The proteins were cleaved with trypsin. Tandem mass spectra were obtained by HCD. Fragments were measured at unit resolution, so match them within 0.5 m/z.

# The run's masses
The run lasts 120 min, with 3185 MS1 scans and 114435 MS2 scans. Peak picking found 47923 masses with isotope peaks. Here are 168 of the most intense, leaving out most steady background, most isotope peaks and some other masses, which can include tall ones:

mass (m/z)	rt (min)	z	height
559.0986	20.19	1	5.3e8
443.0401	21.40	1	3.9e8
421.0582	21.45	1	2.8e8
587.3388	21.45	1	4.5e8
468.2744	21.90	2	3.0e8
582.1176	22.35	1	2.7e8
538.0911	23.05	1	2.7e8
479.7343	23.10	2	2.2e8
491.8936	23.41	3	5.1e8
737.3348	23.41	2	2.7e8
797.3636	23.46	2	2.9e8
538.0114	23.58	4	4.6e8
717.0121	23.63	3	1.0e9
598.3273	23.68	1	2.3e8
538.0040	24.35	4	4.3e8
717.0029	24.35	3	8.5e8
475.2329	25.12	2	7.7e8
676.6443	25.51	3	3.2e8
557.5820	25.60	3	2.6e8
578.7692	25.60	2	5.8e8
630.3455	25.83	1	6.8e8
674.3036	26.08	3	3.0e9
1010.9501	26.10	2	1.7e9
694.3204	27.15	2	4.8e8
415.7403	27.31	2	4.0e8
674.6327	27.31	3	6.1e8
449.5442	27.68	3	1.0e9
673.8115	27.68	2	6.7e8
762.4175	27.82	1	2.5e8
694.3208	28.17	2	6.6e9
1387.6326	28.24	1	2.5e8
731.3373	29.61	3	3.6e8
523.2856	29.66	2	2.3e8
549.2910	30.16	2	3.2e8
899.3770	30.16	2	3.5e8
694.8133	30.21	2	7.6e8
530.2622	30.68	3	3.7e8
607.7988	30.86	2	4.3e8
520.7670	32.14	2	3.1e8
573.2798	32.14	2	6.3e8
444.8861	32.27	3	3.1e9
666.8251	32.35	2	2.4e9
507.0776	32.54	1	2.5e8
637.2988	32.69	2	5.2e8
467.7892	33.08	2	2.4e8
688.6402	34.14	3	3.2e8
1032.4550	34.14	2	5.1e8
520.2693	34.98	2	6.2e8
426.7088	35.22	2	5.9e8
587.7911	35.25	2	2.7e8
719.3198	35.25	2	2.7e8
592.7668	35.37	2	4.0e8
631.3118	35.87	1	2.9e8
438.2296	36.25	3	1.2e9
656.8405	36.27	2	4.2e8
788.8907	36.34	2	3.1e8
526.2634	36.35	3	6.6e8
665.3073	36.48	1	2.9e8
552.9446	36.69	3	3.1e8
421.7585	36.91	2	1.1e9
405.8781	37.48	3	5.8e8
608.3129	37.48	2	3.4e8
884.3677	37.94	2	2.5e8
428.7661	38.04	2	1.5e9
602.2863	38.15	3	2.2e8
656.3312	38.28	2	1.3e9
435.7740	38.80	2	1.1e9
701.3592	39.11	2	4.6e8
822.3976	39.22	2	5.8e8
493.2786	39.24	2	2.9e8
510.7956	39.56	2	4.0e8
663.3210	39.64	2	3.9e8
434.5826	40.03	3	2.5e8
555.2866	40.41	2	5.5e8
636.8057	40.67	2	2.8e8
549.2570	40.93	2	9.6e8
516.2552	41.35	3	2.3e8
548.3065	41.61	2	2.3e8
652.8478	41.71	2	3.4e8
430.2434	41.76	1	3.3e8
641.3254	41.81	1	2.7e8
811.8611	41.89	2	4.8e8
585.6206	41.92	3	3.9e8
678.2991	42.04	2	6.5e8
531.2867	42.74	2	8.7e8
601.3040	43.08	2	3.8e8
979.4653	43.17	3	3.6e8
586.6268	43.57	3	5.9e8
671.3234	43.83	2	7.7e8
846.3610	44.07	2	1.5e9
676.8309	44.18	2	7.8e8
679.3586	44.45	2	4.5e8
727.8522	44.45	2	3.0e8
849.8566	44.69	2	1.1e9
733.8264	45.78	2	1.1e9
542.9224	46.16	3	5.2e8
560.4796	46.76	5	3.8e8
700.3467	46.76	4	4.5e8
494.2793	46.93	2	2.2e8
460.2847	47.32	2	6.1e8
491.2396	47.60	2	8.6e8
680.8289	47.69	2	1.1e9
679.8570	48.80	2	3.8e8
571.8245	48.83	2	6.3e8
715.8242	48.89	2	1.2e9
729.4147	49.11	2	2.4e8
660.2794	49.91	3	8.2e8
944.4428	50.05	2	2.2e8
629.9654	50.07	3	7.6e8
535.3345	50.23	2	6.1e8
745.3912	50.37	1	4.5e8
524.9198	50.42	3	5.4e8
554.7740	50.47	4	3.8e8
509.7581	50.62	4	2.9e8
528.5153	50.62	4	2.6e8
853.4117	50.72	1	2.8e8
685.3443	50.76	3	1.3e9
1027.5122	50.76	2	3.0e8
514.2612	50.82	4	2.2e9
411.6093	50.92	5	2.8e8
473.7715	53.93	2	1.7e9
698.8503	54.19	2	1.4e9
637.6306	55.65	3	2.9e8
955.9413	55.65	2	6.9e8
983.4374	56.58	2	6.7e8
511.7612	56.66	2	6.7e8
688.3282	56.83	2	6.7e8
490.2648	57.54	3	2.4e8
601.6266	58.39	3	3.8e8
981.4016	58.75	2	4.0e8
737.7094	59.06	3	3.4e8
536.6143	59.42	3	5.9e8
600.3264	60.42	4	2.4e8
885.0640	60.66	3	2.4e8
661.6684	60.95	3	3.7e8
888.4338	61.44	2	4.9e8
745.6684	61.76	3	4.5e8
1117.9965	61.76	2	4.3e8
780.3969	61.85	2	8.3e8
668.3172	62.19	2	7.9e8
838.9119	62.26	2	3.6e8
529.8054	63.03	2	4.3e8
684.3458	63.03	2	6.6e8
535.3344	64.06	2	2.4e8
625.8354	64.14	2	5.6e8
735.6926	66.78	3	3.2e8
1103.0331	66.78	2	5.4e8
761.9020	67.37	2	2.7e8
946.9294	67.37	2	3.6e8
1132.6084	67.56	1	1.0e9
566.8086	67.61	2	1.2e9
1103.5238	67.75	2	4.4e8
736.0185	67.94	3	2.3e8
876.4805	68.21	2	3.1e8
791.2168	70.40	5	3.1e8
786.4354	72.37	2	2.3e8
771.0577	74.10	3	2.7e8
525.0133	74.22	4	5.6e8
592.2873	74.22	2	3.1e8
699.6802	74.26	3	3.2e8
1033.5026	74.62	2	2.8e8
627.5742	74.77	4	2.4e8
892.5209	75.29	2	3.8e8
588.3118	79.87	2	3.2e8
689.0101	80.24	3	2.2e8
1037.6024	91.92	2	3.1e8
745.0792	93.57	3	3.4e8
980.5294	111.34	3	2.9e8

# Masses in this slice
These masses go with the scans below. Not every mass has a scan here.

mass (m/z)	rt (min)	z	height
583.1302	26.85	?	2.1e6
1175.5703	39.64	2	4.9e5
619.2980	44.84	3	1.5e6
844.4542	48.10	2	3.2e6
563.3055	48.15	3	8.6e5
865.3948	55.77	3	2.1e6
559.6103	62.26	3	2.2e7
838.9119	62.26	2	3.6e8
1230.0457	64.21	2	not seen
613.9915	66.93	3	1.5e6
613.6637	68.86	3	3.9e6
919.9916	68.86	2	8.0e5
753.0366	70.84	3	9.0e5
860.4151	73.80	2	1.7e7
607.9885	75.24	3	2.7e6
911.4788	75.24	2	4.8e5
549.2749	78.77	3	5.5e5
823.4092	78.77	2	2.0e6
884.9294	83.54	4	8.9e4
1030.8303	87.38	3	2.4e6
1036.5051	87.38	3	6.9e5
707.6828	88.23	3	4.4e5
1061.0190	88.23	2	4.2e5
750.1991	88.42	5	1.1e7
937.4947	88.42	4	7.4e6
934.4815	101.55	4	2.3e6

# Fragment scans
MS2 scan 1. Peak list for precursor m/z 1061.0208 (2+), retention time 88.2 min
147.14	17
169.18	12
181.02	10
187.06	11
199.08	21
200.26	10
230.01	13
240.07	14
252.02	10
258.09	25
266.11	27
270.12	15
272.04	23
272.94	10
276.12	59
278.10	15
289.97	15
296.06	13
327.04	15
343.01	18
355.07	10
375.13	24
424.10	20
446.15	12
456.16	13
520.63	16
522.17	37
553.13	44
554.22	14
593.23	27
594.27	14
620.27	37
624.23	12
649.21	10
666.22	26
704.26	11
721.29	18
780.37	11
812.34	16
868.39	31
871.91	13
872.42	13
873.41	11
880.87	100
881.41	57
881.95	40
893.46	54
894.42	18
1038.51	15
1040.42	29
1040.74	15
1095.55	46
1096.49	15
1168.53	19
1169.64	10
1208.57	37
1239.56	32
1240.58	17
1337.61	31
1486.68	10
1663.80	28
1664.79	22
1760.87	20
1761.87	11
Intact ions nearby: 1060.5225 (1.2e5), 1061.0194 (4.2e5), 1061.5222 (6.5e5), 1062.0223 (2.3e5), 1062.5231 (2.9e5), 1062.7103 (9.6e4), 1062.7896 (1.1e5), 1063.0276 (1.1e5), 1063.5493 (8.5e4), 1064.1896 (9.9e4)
Likeliest peptide: EC[Carbamidomethyl]APPTQELGGLFQAFVEK (secure)
Explained peaks: 147.14 y1 +K, 276.12 y2 +E, 375.13 y3 +V, 522.17 y4 +F, 593.23 y5 +A, 721.29 y6 +Q, 868.39 y7 +F, 1038.51 y9 +GL, 1095.55 y10 +G, 1208.57 y11 +L, 1337.61 y12 +E, 1663.80 y15 +PTQ, 1760.87 y16 +P, 880.87 y16²⁺, 289.97 b2 +EC[Carbamidomethyl], 258.09 y2-H2O, 704.26 y6-NH3, 871.91 y16-H2O²⁺, 272.04 b2-H2O, 343.01 b3-H2O, 594.27 y5+i, 1096.49 y10+i, 1664.79 y15+i, 1761.87 y16+i

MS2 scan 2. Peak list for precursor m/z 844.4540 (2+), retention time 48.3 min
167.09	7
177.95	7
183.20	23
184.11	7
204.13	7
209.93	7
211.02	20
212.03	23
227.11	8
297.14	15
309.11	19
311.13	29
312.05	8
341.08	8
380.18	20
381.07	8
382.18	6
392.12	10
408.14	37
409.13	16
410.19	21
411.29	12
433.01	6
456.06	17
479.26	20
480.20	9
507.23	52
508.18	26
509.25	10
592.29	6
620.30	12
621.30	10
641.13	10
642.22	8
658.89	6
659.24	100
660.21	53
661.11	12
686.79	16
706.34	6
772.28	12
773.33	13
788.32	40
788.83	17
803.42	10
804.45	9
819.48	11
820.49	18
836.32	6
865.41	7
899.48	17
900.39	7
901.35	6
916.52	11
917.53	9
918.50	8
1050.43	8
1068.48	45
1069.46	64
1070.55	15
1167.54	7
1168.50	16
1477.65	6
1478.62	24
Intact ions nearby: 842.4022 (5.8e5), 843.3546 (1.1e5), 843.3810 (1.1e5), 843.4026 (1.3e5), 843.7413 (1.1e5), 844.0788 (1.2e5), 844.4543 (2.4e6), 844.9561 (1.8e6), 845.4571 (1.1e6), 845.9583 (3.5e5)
Likeliest peptide: IPPNVVPAKIPEGGDGQ (secure)
Explained peaks: 204.13 y2 +GQ, 433.01 y5 +GGD, 659.24 y7 +PE, 772.28 y8 +I, 1068.48 y11 +PAK, 1167.54 y12 +V, 1477.65 y15 +PNV, 211.02 b2 +IP, 620.30 b6, 916.52 b9 +PAK, 641.13 y7-H2O, 1050.43 y11-H2O, 899.48 b9-NH3, 183.20 a2, 592.29 a6, 788.32 b8 or y16²⁺, 660.21 y7+i

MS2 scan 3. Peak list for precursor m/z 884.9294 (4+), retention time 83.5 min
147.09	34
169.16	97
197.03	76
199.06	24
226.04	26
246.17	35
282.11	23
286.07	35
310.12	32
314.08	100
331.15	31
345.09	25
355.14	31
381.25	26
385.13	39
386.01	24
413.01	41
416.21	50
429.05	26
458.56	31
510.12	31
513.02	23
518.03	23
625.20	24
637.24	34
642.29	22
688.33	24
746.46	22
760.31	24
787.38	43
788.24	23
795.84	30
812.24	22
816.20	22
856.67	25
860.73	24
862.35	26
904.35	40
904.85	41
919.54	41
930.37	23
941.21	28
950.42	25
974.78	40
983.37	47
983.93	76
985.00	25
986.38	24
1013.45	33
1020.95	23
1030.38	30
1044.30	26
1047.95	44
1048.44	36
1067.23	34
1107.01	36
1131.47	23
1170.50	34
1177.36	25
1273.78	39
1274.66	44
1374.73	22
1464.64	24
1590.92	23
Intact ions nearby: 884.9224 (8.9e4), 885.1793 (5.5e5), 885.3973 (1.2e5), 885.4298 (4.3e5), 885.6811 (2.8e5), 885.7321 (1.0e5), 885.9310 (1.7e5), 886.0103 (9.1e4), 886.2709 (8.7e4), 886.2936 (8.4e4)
Likeliest peptide: C[Pyro-carbamidomethyl]GLVPVLAENYENEGTGC[Carbamidomethyl]TDTPEKGYLAVAVVK (probable)
Explained peaks: 147.09 y1 +K, 246.17 y2 +V, 345.09 y3 +V, 416.21 y4 +A, 919.54 y9, 1273.78 y12 +PEK, 1374.73 y13 +T, 688.33 y13²⁺, 1590.92 y15 +TD, 904.85 y17²⁺ +GC[Carbamidomethyl], 983.93 y19²⁺ +GT, 1047.95 y20²⁺ +E, 1464.64 y27²⁺, 314.08 b3 +C[Pyro-carbamidomethyl]GL, 510.12 b5 +VP, 286.07 a3, 637.24 y18³⁺ or y12²⁺

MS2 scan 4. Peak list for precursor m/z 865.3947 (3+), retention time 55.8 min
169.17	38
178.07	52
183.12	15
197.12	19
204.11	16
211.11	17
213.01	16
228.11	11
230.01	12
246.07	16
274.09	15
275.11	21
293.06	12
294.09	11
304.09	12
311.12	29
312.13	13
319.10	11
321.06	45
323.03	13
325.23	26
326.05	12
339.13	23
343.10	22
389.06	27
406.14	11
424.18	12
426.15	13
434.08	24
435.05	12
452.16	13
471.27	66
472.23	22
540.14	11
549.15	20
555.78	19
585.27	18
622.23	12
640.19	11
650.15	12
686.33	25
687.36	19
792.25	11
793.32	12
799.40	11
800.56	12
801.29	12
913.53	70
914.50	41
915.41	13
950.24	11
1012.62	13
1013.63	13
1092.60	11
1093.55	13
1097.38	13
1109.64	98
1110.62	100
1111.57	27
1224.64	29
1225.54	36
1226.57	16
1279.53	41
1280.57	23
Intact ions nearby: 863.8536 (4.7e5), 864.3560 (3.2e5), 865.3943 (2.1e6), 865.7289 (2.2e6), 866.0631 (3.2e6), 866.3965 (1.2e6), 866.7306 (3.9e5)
Likeliest peptide: C[Carbamidomethyl]C[Carbamidomethyl]LDTC[Carbamidomethyl]GTEC[Carbamidomethyl]LDPVNITNPVKK (secure)
Explained peaks: 275.11 y2 +KK, 471.27 y4 +PV, 585.27 y5 +N, 686.33 y6 +T, 799.40 y7 +I, 913.53 y8 +N, 1012.62 y9 +V, 1109.64 y10 +P, 321.06 b2 +C[Carbamidomethyl]C[Carbamidomethyl], 434.08 b3 +L, 549.15 b4 +D, 650.15 b5 +T, 1097.38 b9, 1110.62 b19²⁺, 1092.60 y10-NH3, 950.24 b8-H2O, 293.06 a2, 406.14 a3, 792.25 b6-H2O or b13²⁺, 1224.64 y11 or b21²⁺, 472.23 y4+i, 914.50 y8+i

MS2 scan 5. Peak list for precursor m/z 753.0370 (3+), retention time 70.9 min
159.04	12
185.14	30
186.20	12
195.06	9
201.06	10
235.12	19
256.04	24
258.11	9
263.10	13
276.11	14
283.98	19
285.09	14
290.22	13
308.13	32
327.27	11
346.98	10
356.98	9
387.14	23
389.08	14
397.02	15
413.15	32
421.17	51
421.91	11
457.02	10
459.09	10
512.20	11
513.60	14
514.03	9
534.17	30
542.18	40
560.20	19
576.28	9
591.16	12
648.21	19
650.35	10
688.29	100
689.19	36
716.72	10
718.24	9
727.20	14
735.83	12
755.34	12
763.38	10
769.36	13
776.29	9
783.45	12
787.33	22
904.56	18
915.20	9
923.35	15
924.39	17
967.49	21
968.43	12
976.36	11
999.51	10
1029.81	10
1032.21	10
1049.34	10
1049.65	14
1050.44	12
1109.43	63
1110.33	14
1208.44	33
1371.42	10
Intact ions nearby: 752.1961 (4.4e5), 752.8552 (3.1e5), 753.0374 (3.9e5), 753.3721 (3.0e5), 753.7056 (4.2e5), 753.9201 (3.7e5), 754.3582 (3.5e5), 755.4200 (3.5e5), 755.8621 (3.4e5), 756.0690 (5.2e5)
Likeliest peptide: HGLILNC[Carbamidomethyl]DADVYVVPWEEK (secure)
Explained peaks: 276.11 y2 +EK, 591.16 y4 +WE, 688.29 y5 +P, 787.33 y6 +V, 1049.34 y8 +YV, 1032.21 y17²⁺, 195.06 b2 +HG, 308.13 b3 +L, 421.17 b4 +I, 534.17 b5 +L, 648.21 b6 +N, 923.35 b8 +C[Carbamidomethyl]D, 1109.43 b10 +AD, 1208.44 b11 +V, 1371.42 b12 +Y, 735.83 b13²⁺ +V, 258.11 y2-H2O, 387.14 y3-H2O, 769.36 y6-H2O, 976.36 b9-H2O, 776.29 b14-H2O²⁺, 159.04 immonium W, 689.19 y5+i, 1110.33 b10+i

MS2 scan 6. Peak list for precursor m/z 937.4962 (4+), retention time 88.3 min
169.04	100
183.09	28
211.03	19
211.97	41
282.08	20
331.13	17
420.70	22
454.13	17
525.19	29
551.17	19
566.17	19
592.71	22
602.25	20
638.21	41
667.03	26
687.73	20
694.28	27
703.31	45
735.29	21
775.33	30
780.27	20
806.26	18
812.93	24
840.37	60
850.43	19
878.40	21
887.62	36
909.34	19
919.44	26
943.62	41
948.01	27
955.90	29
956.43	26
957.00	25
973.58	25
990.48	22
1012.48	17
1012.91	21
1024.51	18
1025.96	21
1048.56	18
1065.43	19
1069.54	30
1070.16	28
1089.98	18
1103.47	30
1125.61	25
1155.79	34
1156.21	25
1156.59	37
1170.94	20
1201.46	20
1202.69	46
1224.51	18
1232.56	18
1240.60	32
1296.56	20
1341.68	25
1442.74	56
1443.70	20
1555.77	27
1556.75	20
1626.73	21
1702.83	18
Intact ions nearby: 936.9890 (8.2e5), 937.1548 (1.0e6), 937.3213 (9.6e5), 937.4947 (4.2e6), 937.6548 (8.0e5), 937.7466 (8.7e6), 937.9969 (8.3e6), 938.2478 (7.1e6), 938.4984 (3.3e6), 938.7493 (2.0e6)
Likeliest peptide: APLPNLEALHQVEIELSEHALTTDTAIHTDNLLK (secure)
Explained peaks: 602.25 y5, 703.31 y6 +T, 840.37 y7 +H, 420.70 y7²⁺, 1024.51 y9 +AI, 1125.61 y10 +T, 1240.60 y11 +D, 1341.68 y12 +T, 1442.74 y13 +T, 1555.77 y14 +L, 1626.73 y15 +A, 990.48 y18²⁺ +SEH, 1232.56 y22²⁺, 943.62 y25³⁺ +HQV, 1155.79 y31³⁺, 169.04 b2 +AP, 282.08 b3 +L, 735.29 b7, 806.26 b8 +A, 919.44 b9 +L, 592.71 b11²⁺ +HQ, 1443.70 y13+i, 1556.75 y14+i

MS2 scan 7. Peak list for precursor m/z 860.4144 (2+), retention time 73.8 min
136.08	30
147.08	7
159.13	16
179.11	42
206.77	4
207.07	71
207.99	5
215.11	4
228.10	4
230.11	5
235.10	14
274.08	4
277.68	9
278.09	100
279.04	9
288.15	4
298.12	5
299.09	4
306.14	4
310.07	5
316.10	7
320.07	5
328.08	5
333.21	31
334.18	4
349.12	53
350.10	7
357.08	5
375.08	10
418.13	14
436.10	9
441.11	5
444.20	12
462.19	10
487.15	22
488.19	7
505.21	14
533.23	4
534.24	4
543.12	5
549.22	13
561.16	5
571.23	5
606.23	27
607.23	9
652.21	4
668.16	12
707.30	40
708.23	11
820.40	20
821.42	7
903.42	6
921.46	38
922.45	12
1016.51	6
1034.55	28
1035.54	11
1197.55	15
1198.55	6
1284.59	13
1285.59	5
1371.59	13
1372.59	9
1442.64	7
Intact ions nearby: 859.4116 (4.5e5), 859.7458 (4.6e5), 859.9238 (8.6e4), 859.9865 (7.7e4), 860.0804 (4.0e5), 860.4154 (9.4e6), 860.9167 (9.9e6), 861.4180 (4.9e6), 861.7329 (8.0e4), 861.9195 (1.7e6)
Likeliest peptide: [Carbamyl]-YAASSYLTLTGSEWK (probable)
Explained peaks: 147.08 y1 +K, 333.21 y2 +W, 462.19 y3 +E, 549.22 y4 +S, 606.23 y5 +G, 707.30 y6 +T, 820.40 y7 +L, 921.46 y8 +T, 1034.55 y9 +L, 1197.55 y10 +Y, 1284.59 y11 +S, 1371.59 y12 +S, 1442.64 y13 +A, 207.07 b1 +[Carbamyl]-Y, 278.09 b2 +A, 349.12 b3 +A, 436.10 b4 +S, 316.10 y2-NH3, 444.20 y3-H2O, 903.42 y8-H2O, 1016.51 y9-H2O, 418.13 b4-H2O, 505.21 b5-H2O, 668.16 b6-H2O, 179.11 a1, 136.08 immonium Y, 159.13 immonium W, 350.10 b3+i, 607.23 y5+i, 708.23 y6+i, 821.42 y7+i, 922.45 y8+i, 1035.54 y9+i, 1198.55 y10+i, 1285.59 y11+i, 1372.59 y12+i

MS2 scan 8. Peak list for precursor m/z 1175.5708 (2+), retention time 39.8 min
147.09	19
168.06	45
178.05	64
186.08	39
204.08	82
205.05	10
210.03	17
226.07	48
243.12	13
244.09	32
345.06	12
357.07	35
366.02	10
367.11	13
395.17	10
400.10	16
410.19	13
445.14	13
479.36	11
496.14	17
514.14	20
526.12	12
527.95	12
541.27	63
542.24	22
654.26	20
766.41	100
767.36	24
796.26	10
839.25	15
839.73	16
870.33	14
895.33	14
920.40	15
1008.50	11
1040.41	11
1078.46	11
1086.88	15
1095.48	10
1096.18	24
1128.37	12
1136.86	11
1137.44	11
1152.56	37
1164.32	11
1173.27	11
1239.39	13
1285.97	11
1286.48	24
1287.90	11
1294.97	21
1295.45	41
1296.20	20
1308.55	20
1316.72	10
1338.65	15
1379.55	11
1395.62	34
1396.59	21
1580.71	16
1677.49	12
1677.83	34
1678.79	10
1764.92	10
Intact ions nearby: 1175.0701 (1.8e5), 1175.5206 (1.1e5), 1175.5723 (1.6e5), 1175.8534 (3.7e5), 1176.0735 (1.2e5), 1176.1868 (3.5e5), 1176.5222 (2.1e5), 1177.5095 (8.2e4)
Likeliest peptide: ASPQSGGSPGQGGEGSLEPQPSPLK at M+1 (secure)
Explained peaks: 147.09 y1 +K, 357.07 y3 +PL, 541.27 y5 +PS, 766.41 y7 +PQ, 895.33 y8 +E, 1008.50 y9 +L, 1095.48 y10 +S, 1152.56 y11 +G, 1338.65 y13 +GE, 1395.62 y14 +G, 1580.71 y16 +GQ, 1677.83 y17 +P, 1764.92 y18 +S, 1096.18 y23²⁺, 243.12 y2-NH3, 1078.46 y10-NH3, 366.02 b4-H2O, 367.11 b4-NH3, 654.26 b8-H2O, 1040.41 a13, 542.24 y5+i, 767.36 y7+i, 1396.59 y14+i, 1678.79 y17+i

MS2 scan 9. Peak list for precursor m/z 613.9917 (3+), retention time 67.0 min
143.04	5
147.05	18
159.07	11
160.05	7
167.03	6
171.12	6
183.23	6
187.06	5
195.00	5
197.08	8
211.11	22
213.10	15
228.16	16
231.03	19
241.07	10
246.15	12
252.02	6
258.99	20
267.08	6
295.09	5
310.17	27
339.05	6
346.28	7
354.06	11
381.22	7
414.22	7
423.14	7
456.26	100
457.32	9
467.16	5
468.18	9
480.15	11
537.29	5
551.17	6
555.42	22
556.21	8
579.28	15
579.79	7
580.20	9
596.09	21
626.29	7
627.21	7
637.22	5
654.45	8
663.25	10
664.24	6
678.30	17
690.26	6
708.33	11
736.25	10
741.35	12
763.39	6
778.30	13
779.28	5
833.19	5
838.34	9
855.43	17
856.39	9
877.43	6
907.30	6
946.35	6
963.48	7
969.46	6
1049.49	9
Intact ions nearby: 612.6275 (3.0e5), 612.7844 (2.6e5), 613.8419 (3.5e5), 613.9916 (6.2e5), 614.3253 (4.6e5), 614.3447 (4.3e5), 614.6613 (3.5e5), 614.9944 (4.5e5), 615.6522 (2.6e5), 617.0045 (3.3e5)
Likeliest peptide: SEHPVIDVN[Deamidated]GIVVFGTR (probable)
Explained peaks: 167.03 y3²⁺ +GTR, 480.15 y4 +F, 579.28 y5 +V, 678.30 y6 +V, 963.48 y9 +N[Deamidated]GI, 354.06 b3 +SEH, 663.25 b6 +PVI, 778.30 b7 +D, 1049.49 b10 +VN[Deamidated]G, 423.14 a4, 664.24 b6+i, 779.28 b7+i

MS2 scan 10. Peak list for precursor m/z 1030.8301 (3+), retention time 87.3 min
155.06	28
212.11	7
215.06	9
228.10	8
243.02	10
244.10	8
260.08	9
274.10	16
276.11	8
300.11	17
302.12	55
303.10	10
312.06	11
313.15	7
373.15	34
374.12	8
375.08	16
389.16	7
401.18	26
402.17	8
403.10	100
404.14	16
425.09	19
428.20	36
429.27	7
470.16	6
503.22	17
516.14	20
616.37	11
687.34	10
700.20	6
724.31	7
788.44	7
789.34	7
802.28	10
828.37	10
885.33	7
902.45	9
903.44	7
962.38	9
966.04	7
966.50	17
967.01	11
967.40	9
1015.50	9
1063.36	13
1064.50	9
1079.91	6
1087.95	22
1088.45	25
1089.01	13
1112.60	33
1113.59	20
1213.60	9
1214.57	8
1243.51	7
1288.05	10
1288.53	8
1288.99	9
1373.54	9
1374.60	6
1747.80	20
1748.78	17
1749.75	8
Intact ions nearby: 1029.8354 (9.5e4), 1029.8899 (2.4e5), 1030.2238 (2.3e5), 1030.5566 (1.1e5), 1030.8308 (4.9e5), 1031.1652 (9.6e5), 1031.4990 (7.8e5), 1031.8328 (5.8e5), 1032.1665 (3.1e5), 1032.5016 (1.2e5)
Likeliest peptide: C[Pyro-carbamidomethyl]VC[Carbamidomethyl]LPGFVPSDKPNYC[Carbamidomethyl]TPLNTALNLEK (favoured)
Explained peaks: 276.11 y2 +EK, 389.16 y3 +L, 503.22 y4 +N, 616.37 y5 +L, 687.34 y6 +A, 788.44 y7 +T, 902.45 y8 +N, 1015.50 y9 +L, 1112.60 y10 +P, 1213.60 y11 +T, 1373.54 y12 +C[Carbamidomethyl], 1747.80 y15 +PNY, 1088.45 y19²⁺, 1288.05 y23²⁺, 243.02 b2 +C[Pyro-carbamidomethyl]V, 403.10 b3 +C[Carbamidomethyl], 516.14 b4 +L, 885.33 y8-NH3, 215.06 a2, 375.08 a3, 404.14 b3+i, 903.44 y8+i, 1113.59 y10+i, 1214.57 y11+i, 1374.60 y12+i, 1748.78 y15+i

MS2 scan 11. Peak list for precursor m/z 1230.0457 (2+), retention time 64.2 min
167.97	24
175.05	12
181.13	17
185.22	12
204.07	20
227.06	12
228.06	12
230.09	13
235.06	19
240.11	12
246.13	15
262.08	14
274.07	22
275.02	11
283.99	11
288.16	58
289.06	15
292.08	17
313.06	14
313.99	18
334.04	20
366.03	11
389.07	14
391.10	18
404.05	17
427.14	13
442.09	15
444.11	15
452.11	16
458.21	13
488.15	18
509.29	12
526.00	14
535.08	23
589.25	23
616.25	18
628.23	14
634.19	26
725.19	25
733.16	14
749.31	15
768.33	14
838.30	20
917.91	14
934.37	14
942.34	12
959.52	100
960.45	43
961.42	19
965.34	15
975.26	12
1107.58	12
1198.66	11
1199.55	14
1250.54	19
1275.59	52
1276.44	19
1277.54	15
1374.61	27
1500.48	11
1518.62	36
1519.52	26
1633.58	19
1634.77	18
Likeliest peptide: YQC[Carbamidomethyl]TC[Carbamidomethyl]LDGSVGC[Carbamidomethyl]VPLC[Carbamidomethyl]SVDIR (secure)
Explained peaks: 175.05 y1 +R, 288.16 y2 +I, 589.25 y5 +SVD, 749.31 y6 +C[Carbamidomethyl], 959.52 y8 +PL, 1275.59 y11 +GC[Carbamidomethyl]V, 1374.61 y12 +V, 1518.62 y14 +GS, 1633.58 y15 +D, 292.08 b2 +YQ, 452.11 b3 +C[Carbamidomethyl], 1500.48 b13, 942.34 y8-NH3, 274.07 b2-H2O, 535.08 b4-H2O, 960.45 y8+i, 1276.44 y11+i, 1519.52 y14+i, 1634.77 y15+i

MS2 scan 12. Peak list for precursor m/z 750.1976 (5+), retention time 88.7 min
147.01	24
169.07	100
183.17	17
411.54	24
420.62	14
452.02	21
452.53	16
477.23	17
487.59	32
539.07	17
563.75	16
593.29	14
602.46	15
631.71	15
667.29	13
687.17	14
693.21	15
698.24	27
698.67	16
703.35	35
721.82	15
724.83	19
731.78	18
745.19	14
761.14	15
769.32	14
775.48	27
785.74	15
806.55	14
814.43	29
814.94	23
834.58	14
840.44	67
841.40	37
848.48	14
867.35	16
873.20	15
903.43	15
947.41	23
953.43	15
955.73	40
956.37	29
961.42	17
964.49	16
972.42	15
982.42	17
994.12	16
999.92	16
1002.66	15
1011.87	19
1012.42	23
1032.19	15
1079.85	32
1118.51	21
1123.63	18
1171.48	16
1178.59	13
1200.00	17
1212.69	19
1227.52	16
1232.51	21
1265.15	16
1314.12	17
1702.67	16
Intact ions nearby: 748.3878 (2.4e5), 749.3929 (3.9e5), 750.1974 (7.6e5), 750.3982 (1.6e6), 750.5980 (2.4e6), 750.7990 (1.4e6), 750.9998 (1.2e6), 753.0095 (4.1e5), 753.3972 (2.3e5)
The same neutral mass as scan 6, at another charge and at about the same time. Shared peaks include that scan's b2, b8, y5, y6, y7 and y22²⁺.
Likeliest peptide: APLPNLEALHQVEIELSEHALTTDTAIHTDNLLK (secure)
Explained peaks: 147.01 y1 +K, 602.46 y5, 703.35 y6 +T, 840.44 y7 +H, 953.43 y8 +I, 477.23 y8²⁺, 721.82 y13²⁺, 947.41 y17²⁺, 631.71 y17³⁺, 698.67 y19³⁺ +LS, 1232.51 y22²⁺ +EIE, 1123.63 y30³⁺, 169.07 b2 +AP, 806.55 b8, 593.29 b11²⁺ +LHQ, 841.40 y7+i

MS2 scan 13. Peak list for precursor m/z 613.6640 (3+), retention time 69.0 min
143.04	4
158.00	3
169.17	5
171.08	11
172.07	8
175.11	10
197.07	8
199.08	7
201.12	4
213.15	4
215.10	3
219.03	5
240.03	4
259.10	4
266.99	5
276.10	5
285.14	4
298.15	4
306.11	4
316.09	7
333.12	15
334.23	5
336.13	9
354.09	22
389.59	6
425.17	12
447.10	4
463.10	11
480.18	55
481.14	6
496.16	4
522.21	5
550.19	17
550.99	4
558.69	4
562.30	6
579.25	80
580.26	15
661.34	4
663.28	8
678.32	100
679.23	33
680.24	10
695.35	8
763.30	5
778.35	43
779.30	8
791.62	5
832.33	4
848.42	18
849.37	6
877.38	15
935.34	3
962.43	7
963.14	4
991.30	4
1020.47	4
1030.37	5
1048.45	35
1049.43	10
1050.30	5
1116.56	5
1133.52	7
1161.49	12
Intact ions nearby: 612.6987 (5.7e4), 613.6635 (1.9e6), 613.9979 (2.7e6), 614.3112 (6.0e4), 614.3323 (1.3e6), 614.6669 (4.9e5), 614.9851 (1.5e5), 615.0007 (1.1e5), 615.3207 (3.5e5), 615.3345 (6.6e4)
Relative to scan 9, this peptide measures about 0.98 Da lighter. The peaks in common include scan 9's b3, b6, b7, y4, y5 and y6.
Likeliest peptide: SEHPVIDVNGIVVFGTR (secure)
Explained peaks: 175.11 y1 +R, 276.10 y2 +T, 333.12 y3 +G, 480.18 y4 +F, 579.25 y5 +V, 678.32 y6 +V, 848.42 y8 +GI, 425.17 y8²⁺, 962.43 y9 +N, 354.09 b3 +SEH, 550.19 b5 +PV, 663.28 b6 +I, 778.35 b7 +D, 389.59 b7²⁺, 877.38 b8 +V, 991.30 b9 +N, 496.16 b9²⁺, 1048.45 b10 +G, 1161.49 b11 +I, 259.10 y2-NH3, 316.09 y3-NH3, 463.10 y4-NH3, 562.30 y5-NH3, 661.34 y6-NH3, 199.08 b2-H2O, 336.13 b3-H2O, 481.14 y4+i, 580.26 y5+i, 679.23 y6+i, 779.30 b7+i, 849.37 y8+i, 1049.43 b10+i

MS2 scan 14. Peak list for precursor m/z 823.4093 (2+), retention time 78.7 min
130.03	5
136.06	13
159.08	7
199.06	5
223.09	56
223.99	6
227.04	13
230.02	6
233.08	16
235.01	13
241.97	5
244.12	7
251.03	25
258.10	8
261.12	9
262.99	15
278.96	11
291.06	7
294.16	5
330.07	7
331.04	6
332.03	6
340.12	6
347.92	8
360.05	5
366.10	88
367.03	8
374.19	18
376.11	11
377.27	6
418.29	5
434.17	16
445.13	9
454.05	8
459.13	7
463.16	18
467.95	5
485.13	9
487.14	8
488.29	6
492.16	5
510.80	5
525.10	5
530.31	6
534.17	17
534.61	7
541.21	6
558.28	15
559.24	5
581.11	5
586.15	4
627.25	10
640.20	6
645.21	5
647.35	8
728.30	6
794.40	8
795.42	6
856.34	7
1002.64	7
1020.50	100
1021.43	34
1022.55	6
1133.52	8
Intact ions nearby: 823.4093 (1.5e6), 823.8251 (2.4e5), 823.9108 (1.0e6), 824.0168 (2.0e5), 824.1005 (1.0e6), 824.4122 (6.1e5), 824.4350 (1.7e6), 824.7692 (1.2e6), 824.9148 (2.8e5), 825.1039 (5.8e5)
Likeliest peptide: SYDFLPEFLASTQK (secure)
Explained peaks: 376.11 y3 +TQK, 463.16 y4 +S, 534.17 y5 +A, 647.35 y6 +L, 794.40 y7 +F, 1020.50 y9 +PE, 510.80 y9²⁺, 1133.52 y10 +L, 251.03 b2 +SY, 366.10 b3 +D, 130.03 y1-NH3, 258.10 y2-NH3, 445.13 y4-H2O, 558.28 y10-H2O²⁺, 233.08 b2-H2O, 223.09 a2, 485.13 a4, 136.06 immonium Y, 367.03 b3+i, 1021.43 y9+i

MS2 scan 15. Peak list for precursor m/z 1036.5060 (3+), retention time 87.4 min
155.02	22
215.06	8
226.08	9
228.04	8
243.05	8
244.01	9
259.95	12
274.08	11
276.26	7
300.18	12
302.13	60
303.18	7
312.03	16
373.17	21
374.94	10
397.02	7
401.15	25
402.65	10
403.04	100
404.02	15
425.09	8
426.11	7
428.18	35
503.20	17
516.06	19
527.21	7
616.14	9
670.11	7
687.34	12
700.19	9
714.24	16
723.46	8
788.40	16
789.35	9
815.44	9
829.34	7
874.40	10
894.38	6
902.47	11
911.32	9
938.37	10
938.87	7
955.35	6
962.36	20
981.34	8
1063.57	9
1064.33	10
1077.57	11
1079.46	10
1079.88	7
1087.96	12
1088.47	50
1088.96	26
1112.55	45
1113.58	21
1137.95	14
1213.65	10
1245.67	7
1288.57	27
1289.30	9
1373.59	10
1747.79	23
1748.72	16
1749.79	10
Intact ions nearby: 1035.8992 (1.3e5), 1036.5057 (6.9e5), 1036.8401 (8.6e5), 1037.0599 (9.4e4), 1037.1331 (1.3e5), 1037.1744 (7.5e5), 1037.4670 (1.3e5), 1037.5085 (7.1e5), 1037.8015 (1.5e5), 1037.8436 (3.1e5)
Likeliest peptide: C[Carbamidomethyl]VC[Carbamidomethyl]LPGFVPSDKPNYC[Carbamidomethyl]TPLNTALNLEK (secure)
Explained peaks: 276.26 y2 +EK, 503.20 y4 +NL, 687.34 y6 +AL, 788.40 y7 +T, 902.47 y8 +N, 1112.55 y10 +PL, 1213.65 y11 +T, 1373.59 y12 +C[Carbamidomethyl], 1747.79 y15 +PNY, 874.40 y15²⁺, 938.37 y16²⁺ +K, 1088.47 y19²⁺ +PSD, 1137.95 y20²⁺ +V, 1288.57 y23²⁺ +PGF, 259.95 b2 +C[Carbamidomethyl]V, 403.04 b3-NH3, 1079.46 y19-NH3²⁺ or y19-H2O²⁺, 404.02 b3-NH3+i, 789.35 y7+i, 1113.58 y10+i, 1748.72 y15+i

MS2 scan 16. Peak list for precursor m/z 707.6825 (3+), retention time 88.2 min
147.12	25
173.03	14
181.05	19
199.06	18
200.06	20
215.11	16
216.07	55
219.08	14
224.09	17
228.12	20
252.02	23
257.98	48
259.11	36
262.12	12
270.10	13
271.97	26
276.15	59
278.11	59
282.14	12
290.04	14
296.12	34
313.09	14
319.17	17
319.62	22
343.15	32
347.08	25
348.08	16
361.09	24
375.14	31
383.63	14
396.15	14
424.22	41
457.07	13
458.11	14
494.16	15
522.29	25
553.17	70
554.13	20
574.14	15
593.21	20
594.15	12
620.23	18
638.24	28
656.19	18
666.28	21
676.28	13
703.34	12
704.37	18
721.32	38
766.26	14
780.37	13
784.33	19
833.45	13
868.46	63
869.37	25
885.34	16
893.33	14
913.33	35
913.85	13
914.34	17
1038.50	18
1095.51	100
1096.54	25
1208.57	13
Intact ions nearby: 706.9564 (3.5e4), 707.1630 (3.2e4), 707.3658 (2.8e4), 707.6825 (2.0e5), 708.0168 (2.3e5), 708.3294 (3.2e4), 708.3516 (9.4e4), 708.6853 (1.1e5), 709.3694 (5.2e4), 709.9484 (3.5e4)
Same neutral mass as scan 1, in a different charge state and at about the same time. Recurring here: scan 1's y3, y4, y5, y6, y7, y9, y10 and y11.
Likeliest peptide: EC[Carbamidomethyl]APPTQELGGLFQAFVEK (secure)
Explained peaks: 147.12 y1 +K, 276.15 y2 +E, 375.14 y3 +V, 522.29 y4 +F, 593.21 y5 +A, 721.32 y6 +Q, 868.46 y7 +F, 1038.50 y9 +GL, 1095.51 y10 +G, 1208.57 y11 +L, 290.04 b2 +EC[Carbamidomethyl], 361.09 b3 +A, 458.11 b4 +P, 278.11 b5²⁺ +P, 656.19 b6 +T, 784.33 b7 +Q, 913.33 b8 +E, 703.34 y6-H2O, 704.37 y6-NH3, 271.97 b2-H2O, 638.24 b6-H2O, 766.26 b7-H2O, 885.34 a8, 262.12 a2 or y4²⁺, 869.37 y7+i, 1096.54 y10+i

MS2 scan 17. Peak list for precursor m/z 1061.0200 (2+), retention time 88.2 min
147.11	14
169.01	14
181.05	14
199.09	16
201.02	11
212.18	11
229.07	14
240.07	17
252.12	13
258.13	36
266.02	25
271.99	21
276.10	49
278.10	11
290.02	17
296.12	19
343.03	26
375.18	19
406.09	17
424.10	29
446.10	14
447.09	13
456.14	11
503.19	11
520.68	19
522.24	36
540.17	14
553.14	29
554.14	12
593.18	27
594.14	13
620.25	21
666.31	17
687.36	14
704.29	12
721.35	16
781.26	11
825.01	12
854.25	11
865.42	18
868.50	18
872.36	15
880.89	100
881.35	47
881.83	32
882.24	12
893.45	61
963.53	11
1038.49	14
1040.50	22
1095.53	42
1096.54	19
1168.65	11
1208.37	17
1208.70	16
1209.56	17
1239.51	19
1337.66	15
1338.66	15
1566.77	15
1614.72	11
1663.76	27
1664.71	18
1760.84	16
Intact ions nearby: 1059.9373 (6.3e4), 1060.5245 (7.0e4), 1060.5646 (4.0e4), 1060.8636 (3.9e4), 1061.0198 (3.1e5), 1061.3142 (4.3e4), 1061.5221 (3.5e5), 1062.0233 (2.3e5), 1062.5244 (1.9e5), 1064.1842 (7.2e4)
The same neutral mass as scan 16, in a different charge state and at about the same time. Shared peaks include that scan's y3, y4, y5, y6, y7, y9, y10 and y11.
Likeliest peptide: EC[Carbamidomethyl]APPTQELGGLFQAFVEK (secure)
Explained peaks: 147.11 y1 +K, 276.10 y2 +E, 375.18 y3 +V, 522.24 y4 +F, 593.18 y5 +A, 721.35 y6 +Q, 868.50 y7 +F, 1038.49 y9 +GL, 1095.53 y10 +G, 1208.70 y11 +L, 1337.66 y12 +E, 1566.77 y14 +TQ, 1663.76 y15 +P, 1760.84 y16 +P, 880.89 y16²⁺, 290.02 b2 +EC[Carbamidomethyl], 258.13 y2-H2O, 704.29 y6-NH3, 963.53 y8-H2O, 271.99 b2-H2O, 343.03 b3-H2O, 594.14 y5+i, 1096.54 y10+i, 1338.66 y12+i, 1664.71 y15+i

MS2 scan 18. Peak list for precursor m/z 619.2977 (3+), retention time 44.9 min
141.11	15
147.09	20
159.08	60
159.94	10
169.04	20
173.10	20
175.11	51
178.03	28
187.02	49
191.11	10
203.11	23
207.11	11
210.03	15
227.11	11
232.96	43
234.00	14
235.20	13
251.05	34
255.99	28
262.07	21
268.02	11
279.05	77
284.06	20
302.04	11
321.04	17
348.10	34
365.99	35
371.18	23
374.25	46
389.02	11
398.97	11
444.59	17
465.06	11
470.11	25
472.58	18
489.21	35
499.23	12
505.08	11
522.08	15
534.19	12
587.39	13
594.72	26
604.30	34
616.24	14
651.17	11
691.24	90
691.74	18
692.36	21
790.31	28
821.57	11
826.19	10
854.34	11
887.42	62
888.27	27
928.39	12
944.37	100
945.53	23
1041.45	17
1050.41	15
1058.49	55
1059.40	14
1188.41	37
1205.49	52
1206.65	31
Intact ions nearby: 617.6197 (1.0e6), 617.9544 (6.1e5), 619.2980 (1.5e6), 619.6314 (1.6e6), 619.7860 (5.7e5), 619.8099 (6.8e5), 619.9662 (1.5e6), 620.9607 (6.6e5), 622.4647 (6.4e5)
Likeliest peptide: YDSVSVFNGPVSDDAKR (secure)
Explained peaks: 175.11 y1 +R, 374.25 y3 +AK, 489.21 y4 +D, 604.30 y5 +D, 691.24 y6 +S, 790.31 y7 +V, 887.42 y8 +P, 444.59 y8²⁺, 944.37 y9 +G, 472.58 y9²⁺, 1058.49 y10 +N, 1205.49 y11 +F, 279.05 b2 +YD, 365.99 b3 +S, 465.06 b4 +V, 651.17 b6 +SV, 1041.45 y10-NH3, 348.10 b3-H2O, 251.05 a2, 534.19 b5-H2O or b10²⁺, 888.27 y8+i, 945.53 y9+i, 1059.40 y10+i, 1206.65 y11+i

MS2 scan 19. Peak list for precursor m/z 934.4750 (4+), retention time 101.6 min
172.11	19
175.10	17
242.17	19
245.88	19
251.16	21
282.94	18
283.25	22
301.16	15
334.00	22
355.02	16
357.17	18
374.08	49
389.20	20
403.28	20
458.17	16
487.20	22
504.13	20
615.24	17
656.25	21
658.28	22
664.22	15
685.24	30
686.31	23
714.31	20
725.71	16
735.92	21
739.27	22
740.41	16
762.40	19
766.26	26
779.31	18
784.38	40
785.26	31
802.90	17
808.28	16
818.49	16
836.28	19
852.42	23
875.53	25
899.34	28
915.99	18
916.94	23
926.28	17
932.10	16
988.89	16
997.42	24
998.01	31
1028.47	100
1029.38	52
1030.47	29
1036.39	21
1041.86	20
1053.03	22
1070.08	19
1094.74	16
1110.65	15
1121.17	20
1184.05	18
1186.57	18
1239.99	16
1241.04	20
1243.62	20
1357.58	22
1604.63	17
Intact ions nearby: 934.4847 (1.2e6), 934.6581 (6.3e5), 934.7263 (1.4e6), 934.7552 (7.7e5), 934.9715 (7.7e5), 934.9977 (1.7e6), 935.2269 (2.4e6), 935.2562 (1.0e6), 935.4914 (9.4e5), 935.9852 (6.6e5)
Likeliest peptide: PGQPFELQFLVLENEYQVFVNSKPIC[Carbamidomethyl]QFAHR (secure)
Explained peaks: 175.10 y1 +R, 658.28 y5, 818.49 y6 +C[Carbamidomethyl], 1028.47 y8 +PI, 1243.62 y10 +SK, 1357.58 y11 +N, 915.99 y15²⁺, 998.01 y16²⁺ +Y, 1184.05 y19²⁺ +ENE, 1239.99 y20²⁺ +L, 1604.63 y26²⁺, 283.25 b3 +PGQ, 656.25 b6 +PFE, 685.24 b12²⁺, 1029.38 y8+i

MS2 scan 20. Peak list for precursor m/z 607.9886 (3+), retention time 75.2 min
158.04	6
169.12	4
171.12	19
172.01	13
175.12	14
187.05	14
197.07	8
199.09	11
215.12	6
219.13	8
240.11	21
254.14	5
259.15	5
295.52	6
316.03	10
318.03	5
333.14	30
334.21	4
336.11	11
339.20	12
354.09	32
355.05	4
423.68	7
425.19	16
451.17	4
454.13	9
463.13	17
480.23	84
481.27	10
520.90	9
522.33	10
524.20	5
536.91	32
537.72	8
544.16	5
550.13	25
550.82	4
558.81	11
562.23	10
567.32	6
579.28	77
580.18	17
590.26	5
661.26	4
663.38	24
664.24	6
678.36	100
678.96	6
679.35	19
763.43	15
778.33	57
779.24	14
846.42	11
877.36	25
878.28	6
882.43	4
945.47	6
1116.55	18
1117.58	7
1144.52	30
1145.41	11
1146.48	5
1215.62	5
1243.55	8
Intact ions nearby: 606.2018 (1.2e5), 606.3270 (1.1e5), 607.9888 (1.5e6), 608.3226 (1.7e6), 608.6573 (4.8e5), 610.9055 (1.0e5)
Compared with scan 13, the neutral mass is about 17.03 Da lighter. The peaks in common include that scan's b7, b8, y1, y3, y4, y5, y6 and y8²⁺. Moved by the same mass: scan 13's b11 to 1144.52, y9 to 945.47.
Likeliest peptide: SEHPVIDVN[Ammonia-loss]GIVVFGTR (probable)
Explained peaks: 175.12 y1 +R, 333.14 y3 +GT, 480.23 y4 +F, 579.28 y5 +V, 678.36 y6 +V, 425.19 y8²⁺ +GI, 945.47 y9 +N[Ammonia-loss], 354.09 b3 +SEH, 451.17 b4 +P, 550.13 b5 +V, 663.38 b6 +I, 778.33 b7 +D, 877.36 b8 +V, 1144.52 b11 +N[Ammonia-loss]GI, 1243.55 b12 +V, 158.04 y1-NH3, 259.15 y2-NH3, 316.03 y3-NH3, 463.13 y4-NH3, 562.23 y5-NH3, 661.26 y6-NH3, 199.09 b2-H2O, 336.11 b3-H2O, 355.05 b3+i, 481.27 y4+i, 664.24 b6+i, 779.24 b7+i, 878.28 b8+i, 1145.41 b11+i

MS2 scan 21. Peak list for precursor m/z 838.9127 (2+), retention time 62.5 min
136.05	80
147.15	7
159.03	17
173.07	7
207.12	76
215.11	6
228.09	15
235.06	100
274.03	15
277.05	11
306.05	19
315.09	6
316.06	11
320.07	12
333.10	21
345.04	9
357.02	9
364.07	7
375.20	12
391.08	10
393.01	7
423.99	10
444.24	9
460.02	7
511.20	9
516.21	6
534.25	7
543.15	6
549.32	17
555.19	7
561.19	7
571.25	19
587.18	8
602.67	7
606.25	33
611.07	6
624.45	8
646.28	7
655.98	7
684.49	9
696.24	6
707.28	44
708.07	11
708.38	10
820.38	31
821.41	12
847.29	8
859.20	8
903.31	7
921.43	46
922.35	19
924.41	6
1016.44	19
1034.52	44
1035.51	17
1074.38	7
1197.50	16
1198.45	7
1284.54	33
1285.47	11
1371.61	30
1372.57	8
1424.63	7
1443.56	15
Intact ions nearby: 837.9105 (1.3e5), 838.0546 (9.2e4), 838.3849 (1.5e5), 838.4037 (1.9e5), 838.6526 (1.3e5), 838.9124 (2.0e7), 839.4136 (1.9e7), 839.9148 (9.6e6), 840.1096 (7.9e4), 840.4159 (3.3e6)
Compared with scan 7, the neutral mass is about 43.00 Da lighter. Shared peaks include scan 7's y4, y5, y6, y7, y8, y9, y11 and y12. Shifted by that mass: that scan's b2 to 235.06, b3 to 306.05, b4 to 393.01.
Likeliest peptide: YAASSYLTLTGSEWK (secure)
Explained peaks: 147.15 y1 +K, 333.10 y2 +W, 549.32 y4 +SE, 606.25 y5 +G, 707.28 y6 +T, 820.38 y7 +L, 921.43 y8 +T, 1034.52 y9 +L, 1284.54 y11 +SY, 1371.61 y12 +S, 235.06 b2 +YA, 306.05 b3 +A, 393.01 b4 +S, 315.09 y2-H2O, 316.06 y2-NH3, 444.24 y3-H2O, 903.31 y8-H2O, 1016.44 y9-H2O, 1424.63 y13-H2O, 375.20 b4-H2O, 207.12 a2, 1197.50 y10 or b12-H2O, 159.03 immonium W, 821.41 y7+i, 922.35 y8+i, 1035.51 y9+i, 1285.47 y11+i, 1372.57 y12+i

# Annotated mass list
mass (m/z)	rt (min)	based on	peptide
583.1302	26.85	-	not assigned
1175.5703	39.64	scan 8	ASPQSGGSPGQGGEGSLEPQPSPLK at M+1
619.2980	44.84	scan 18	YDSVSVFNGPVSDDAKR
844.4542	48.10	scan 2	IPPNVVPAKIPEGGDGQ
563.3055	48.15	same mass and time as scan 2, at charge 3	IPPNVVPAKIPEGGDGQ
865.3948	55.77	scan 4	C[Carbamidomethyl]C[Carbamidomethyl]LDTC[Carbamidomethyl]GTEC[Carbamidomethyl]LDPVNITNPVKK
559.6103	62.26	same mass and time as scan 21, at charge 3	YAASSYLTLTGSEWK
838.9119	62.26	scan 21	YAASSYLTLTGSEWK
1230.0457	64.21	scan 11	YQC[Carbamidomethyl]TC[Carbamidomethyl]LDGSVGC[Carbamidomethyl]VPLC[Carbamidomethyl]SVDIR
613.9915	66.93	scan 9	SEHPVIDVN[Deamidated]GIVVFGTR
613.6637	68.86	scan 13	SEHPVIDVNGIVVFGTR
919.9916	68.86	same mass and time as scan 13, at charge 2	SEHPVIDVNGIVVFGTR
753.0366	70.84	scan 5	HGLILNC[Carbamidomethyl]DADVYVVPWEEK
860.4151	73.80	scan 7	[Carbamyl]-YAASSYLTLTGSEWK
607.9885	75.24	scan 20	SEHPVIDVN[Ammonia-loss]GIVVFGTR
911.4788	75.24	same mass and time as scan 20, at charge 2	SEHPVIDVN[Ammonia-loss]GIVVFGTR
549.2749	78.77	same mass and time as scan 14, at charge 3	SYDFLPEFLASTQK
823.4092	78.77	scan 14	SYDFLPEFLASTQK
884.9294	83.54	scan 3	C[Pyro-carbamidomethyl]GLVPVLAENYENEGTGC[Carbamidomethyl]TDTPEKGYLAVAVVK
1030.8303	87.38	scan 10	C[Pyro-carbamidomethyl]VC[Carbamidomethyl]LPGFVPSDKPNYC[Carbamidomethyl]TPLNTALNLEK (uncertain)
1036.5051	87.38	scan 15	C[Carbamidomethyl]VC[Carbamidomethyl]LPGFVPSDKPNYC[Carbamidomethyl]TPLNTALNLEK
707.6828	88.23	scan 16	EC[Carbamidomethyl]APPTQELGGLFQAFVEK
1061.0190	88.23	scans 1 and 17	EC[Carbamidomethyl]APPTQELGGLFQAFVEK
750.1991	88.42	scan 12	APLPNLEALHQVEIELSEHALTTDTAIHTDNLLK
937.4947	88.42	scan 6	APLPNLEALHQVEIELSEHALTTDTAIHTDNLLK
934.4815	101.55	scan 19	PGQPFELQFLVLENEYQVFVNSKPIC[Carbamidomethyl]QFAHR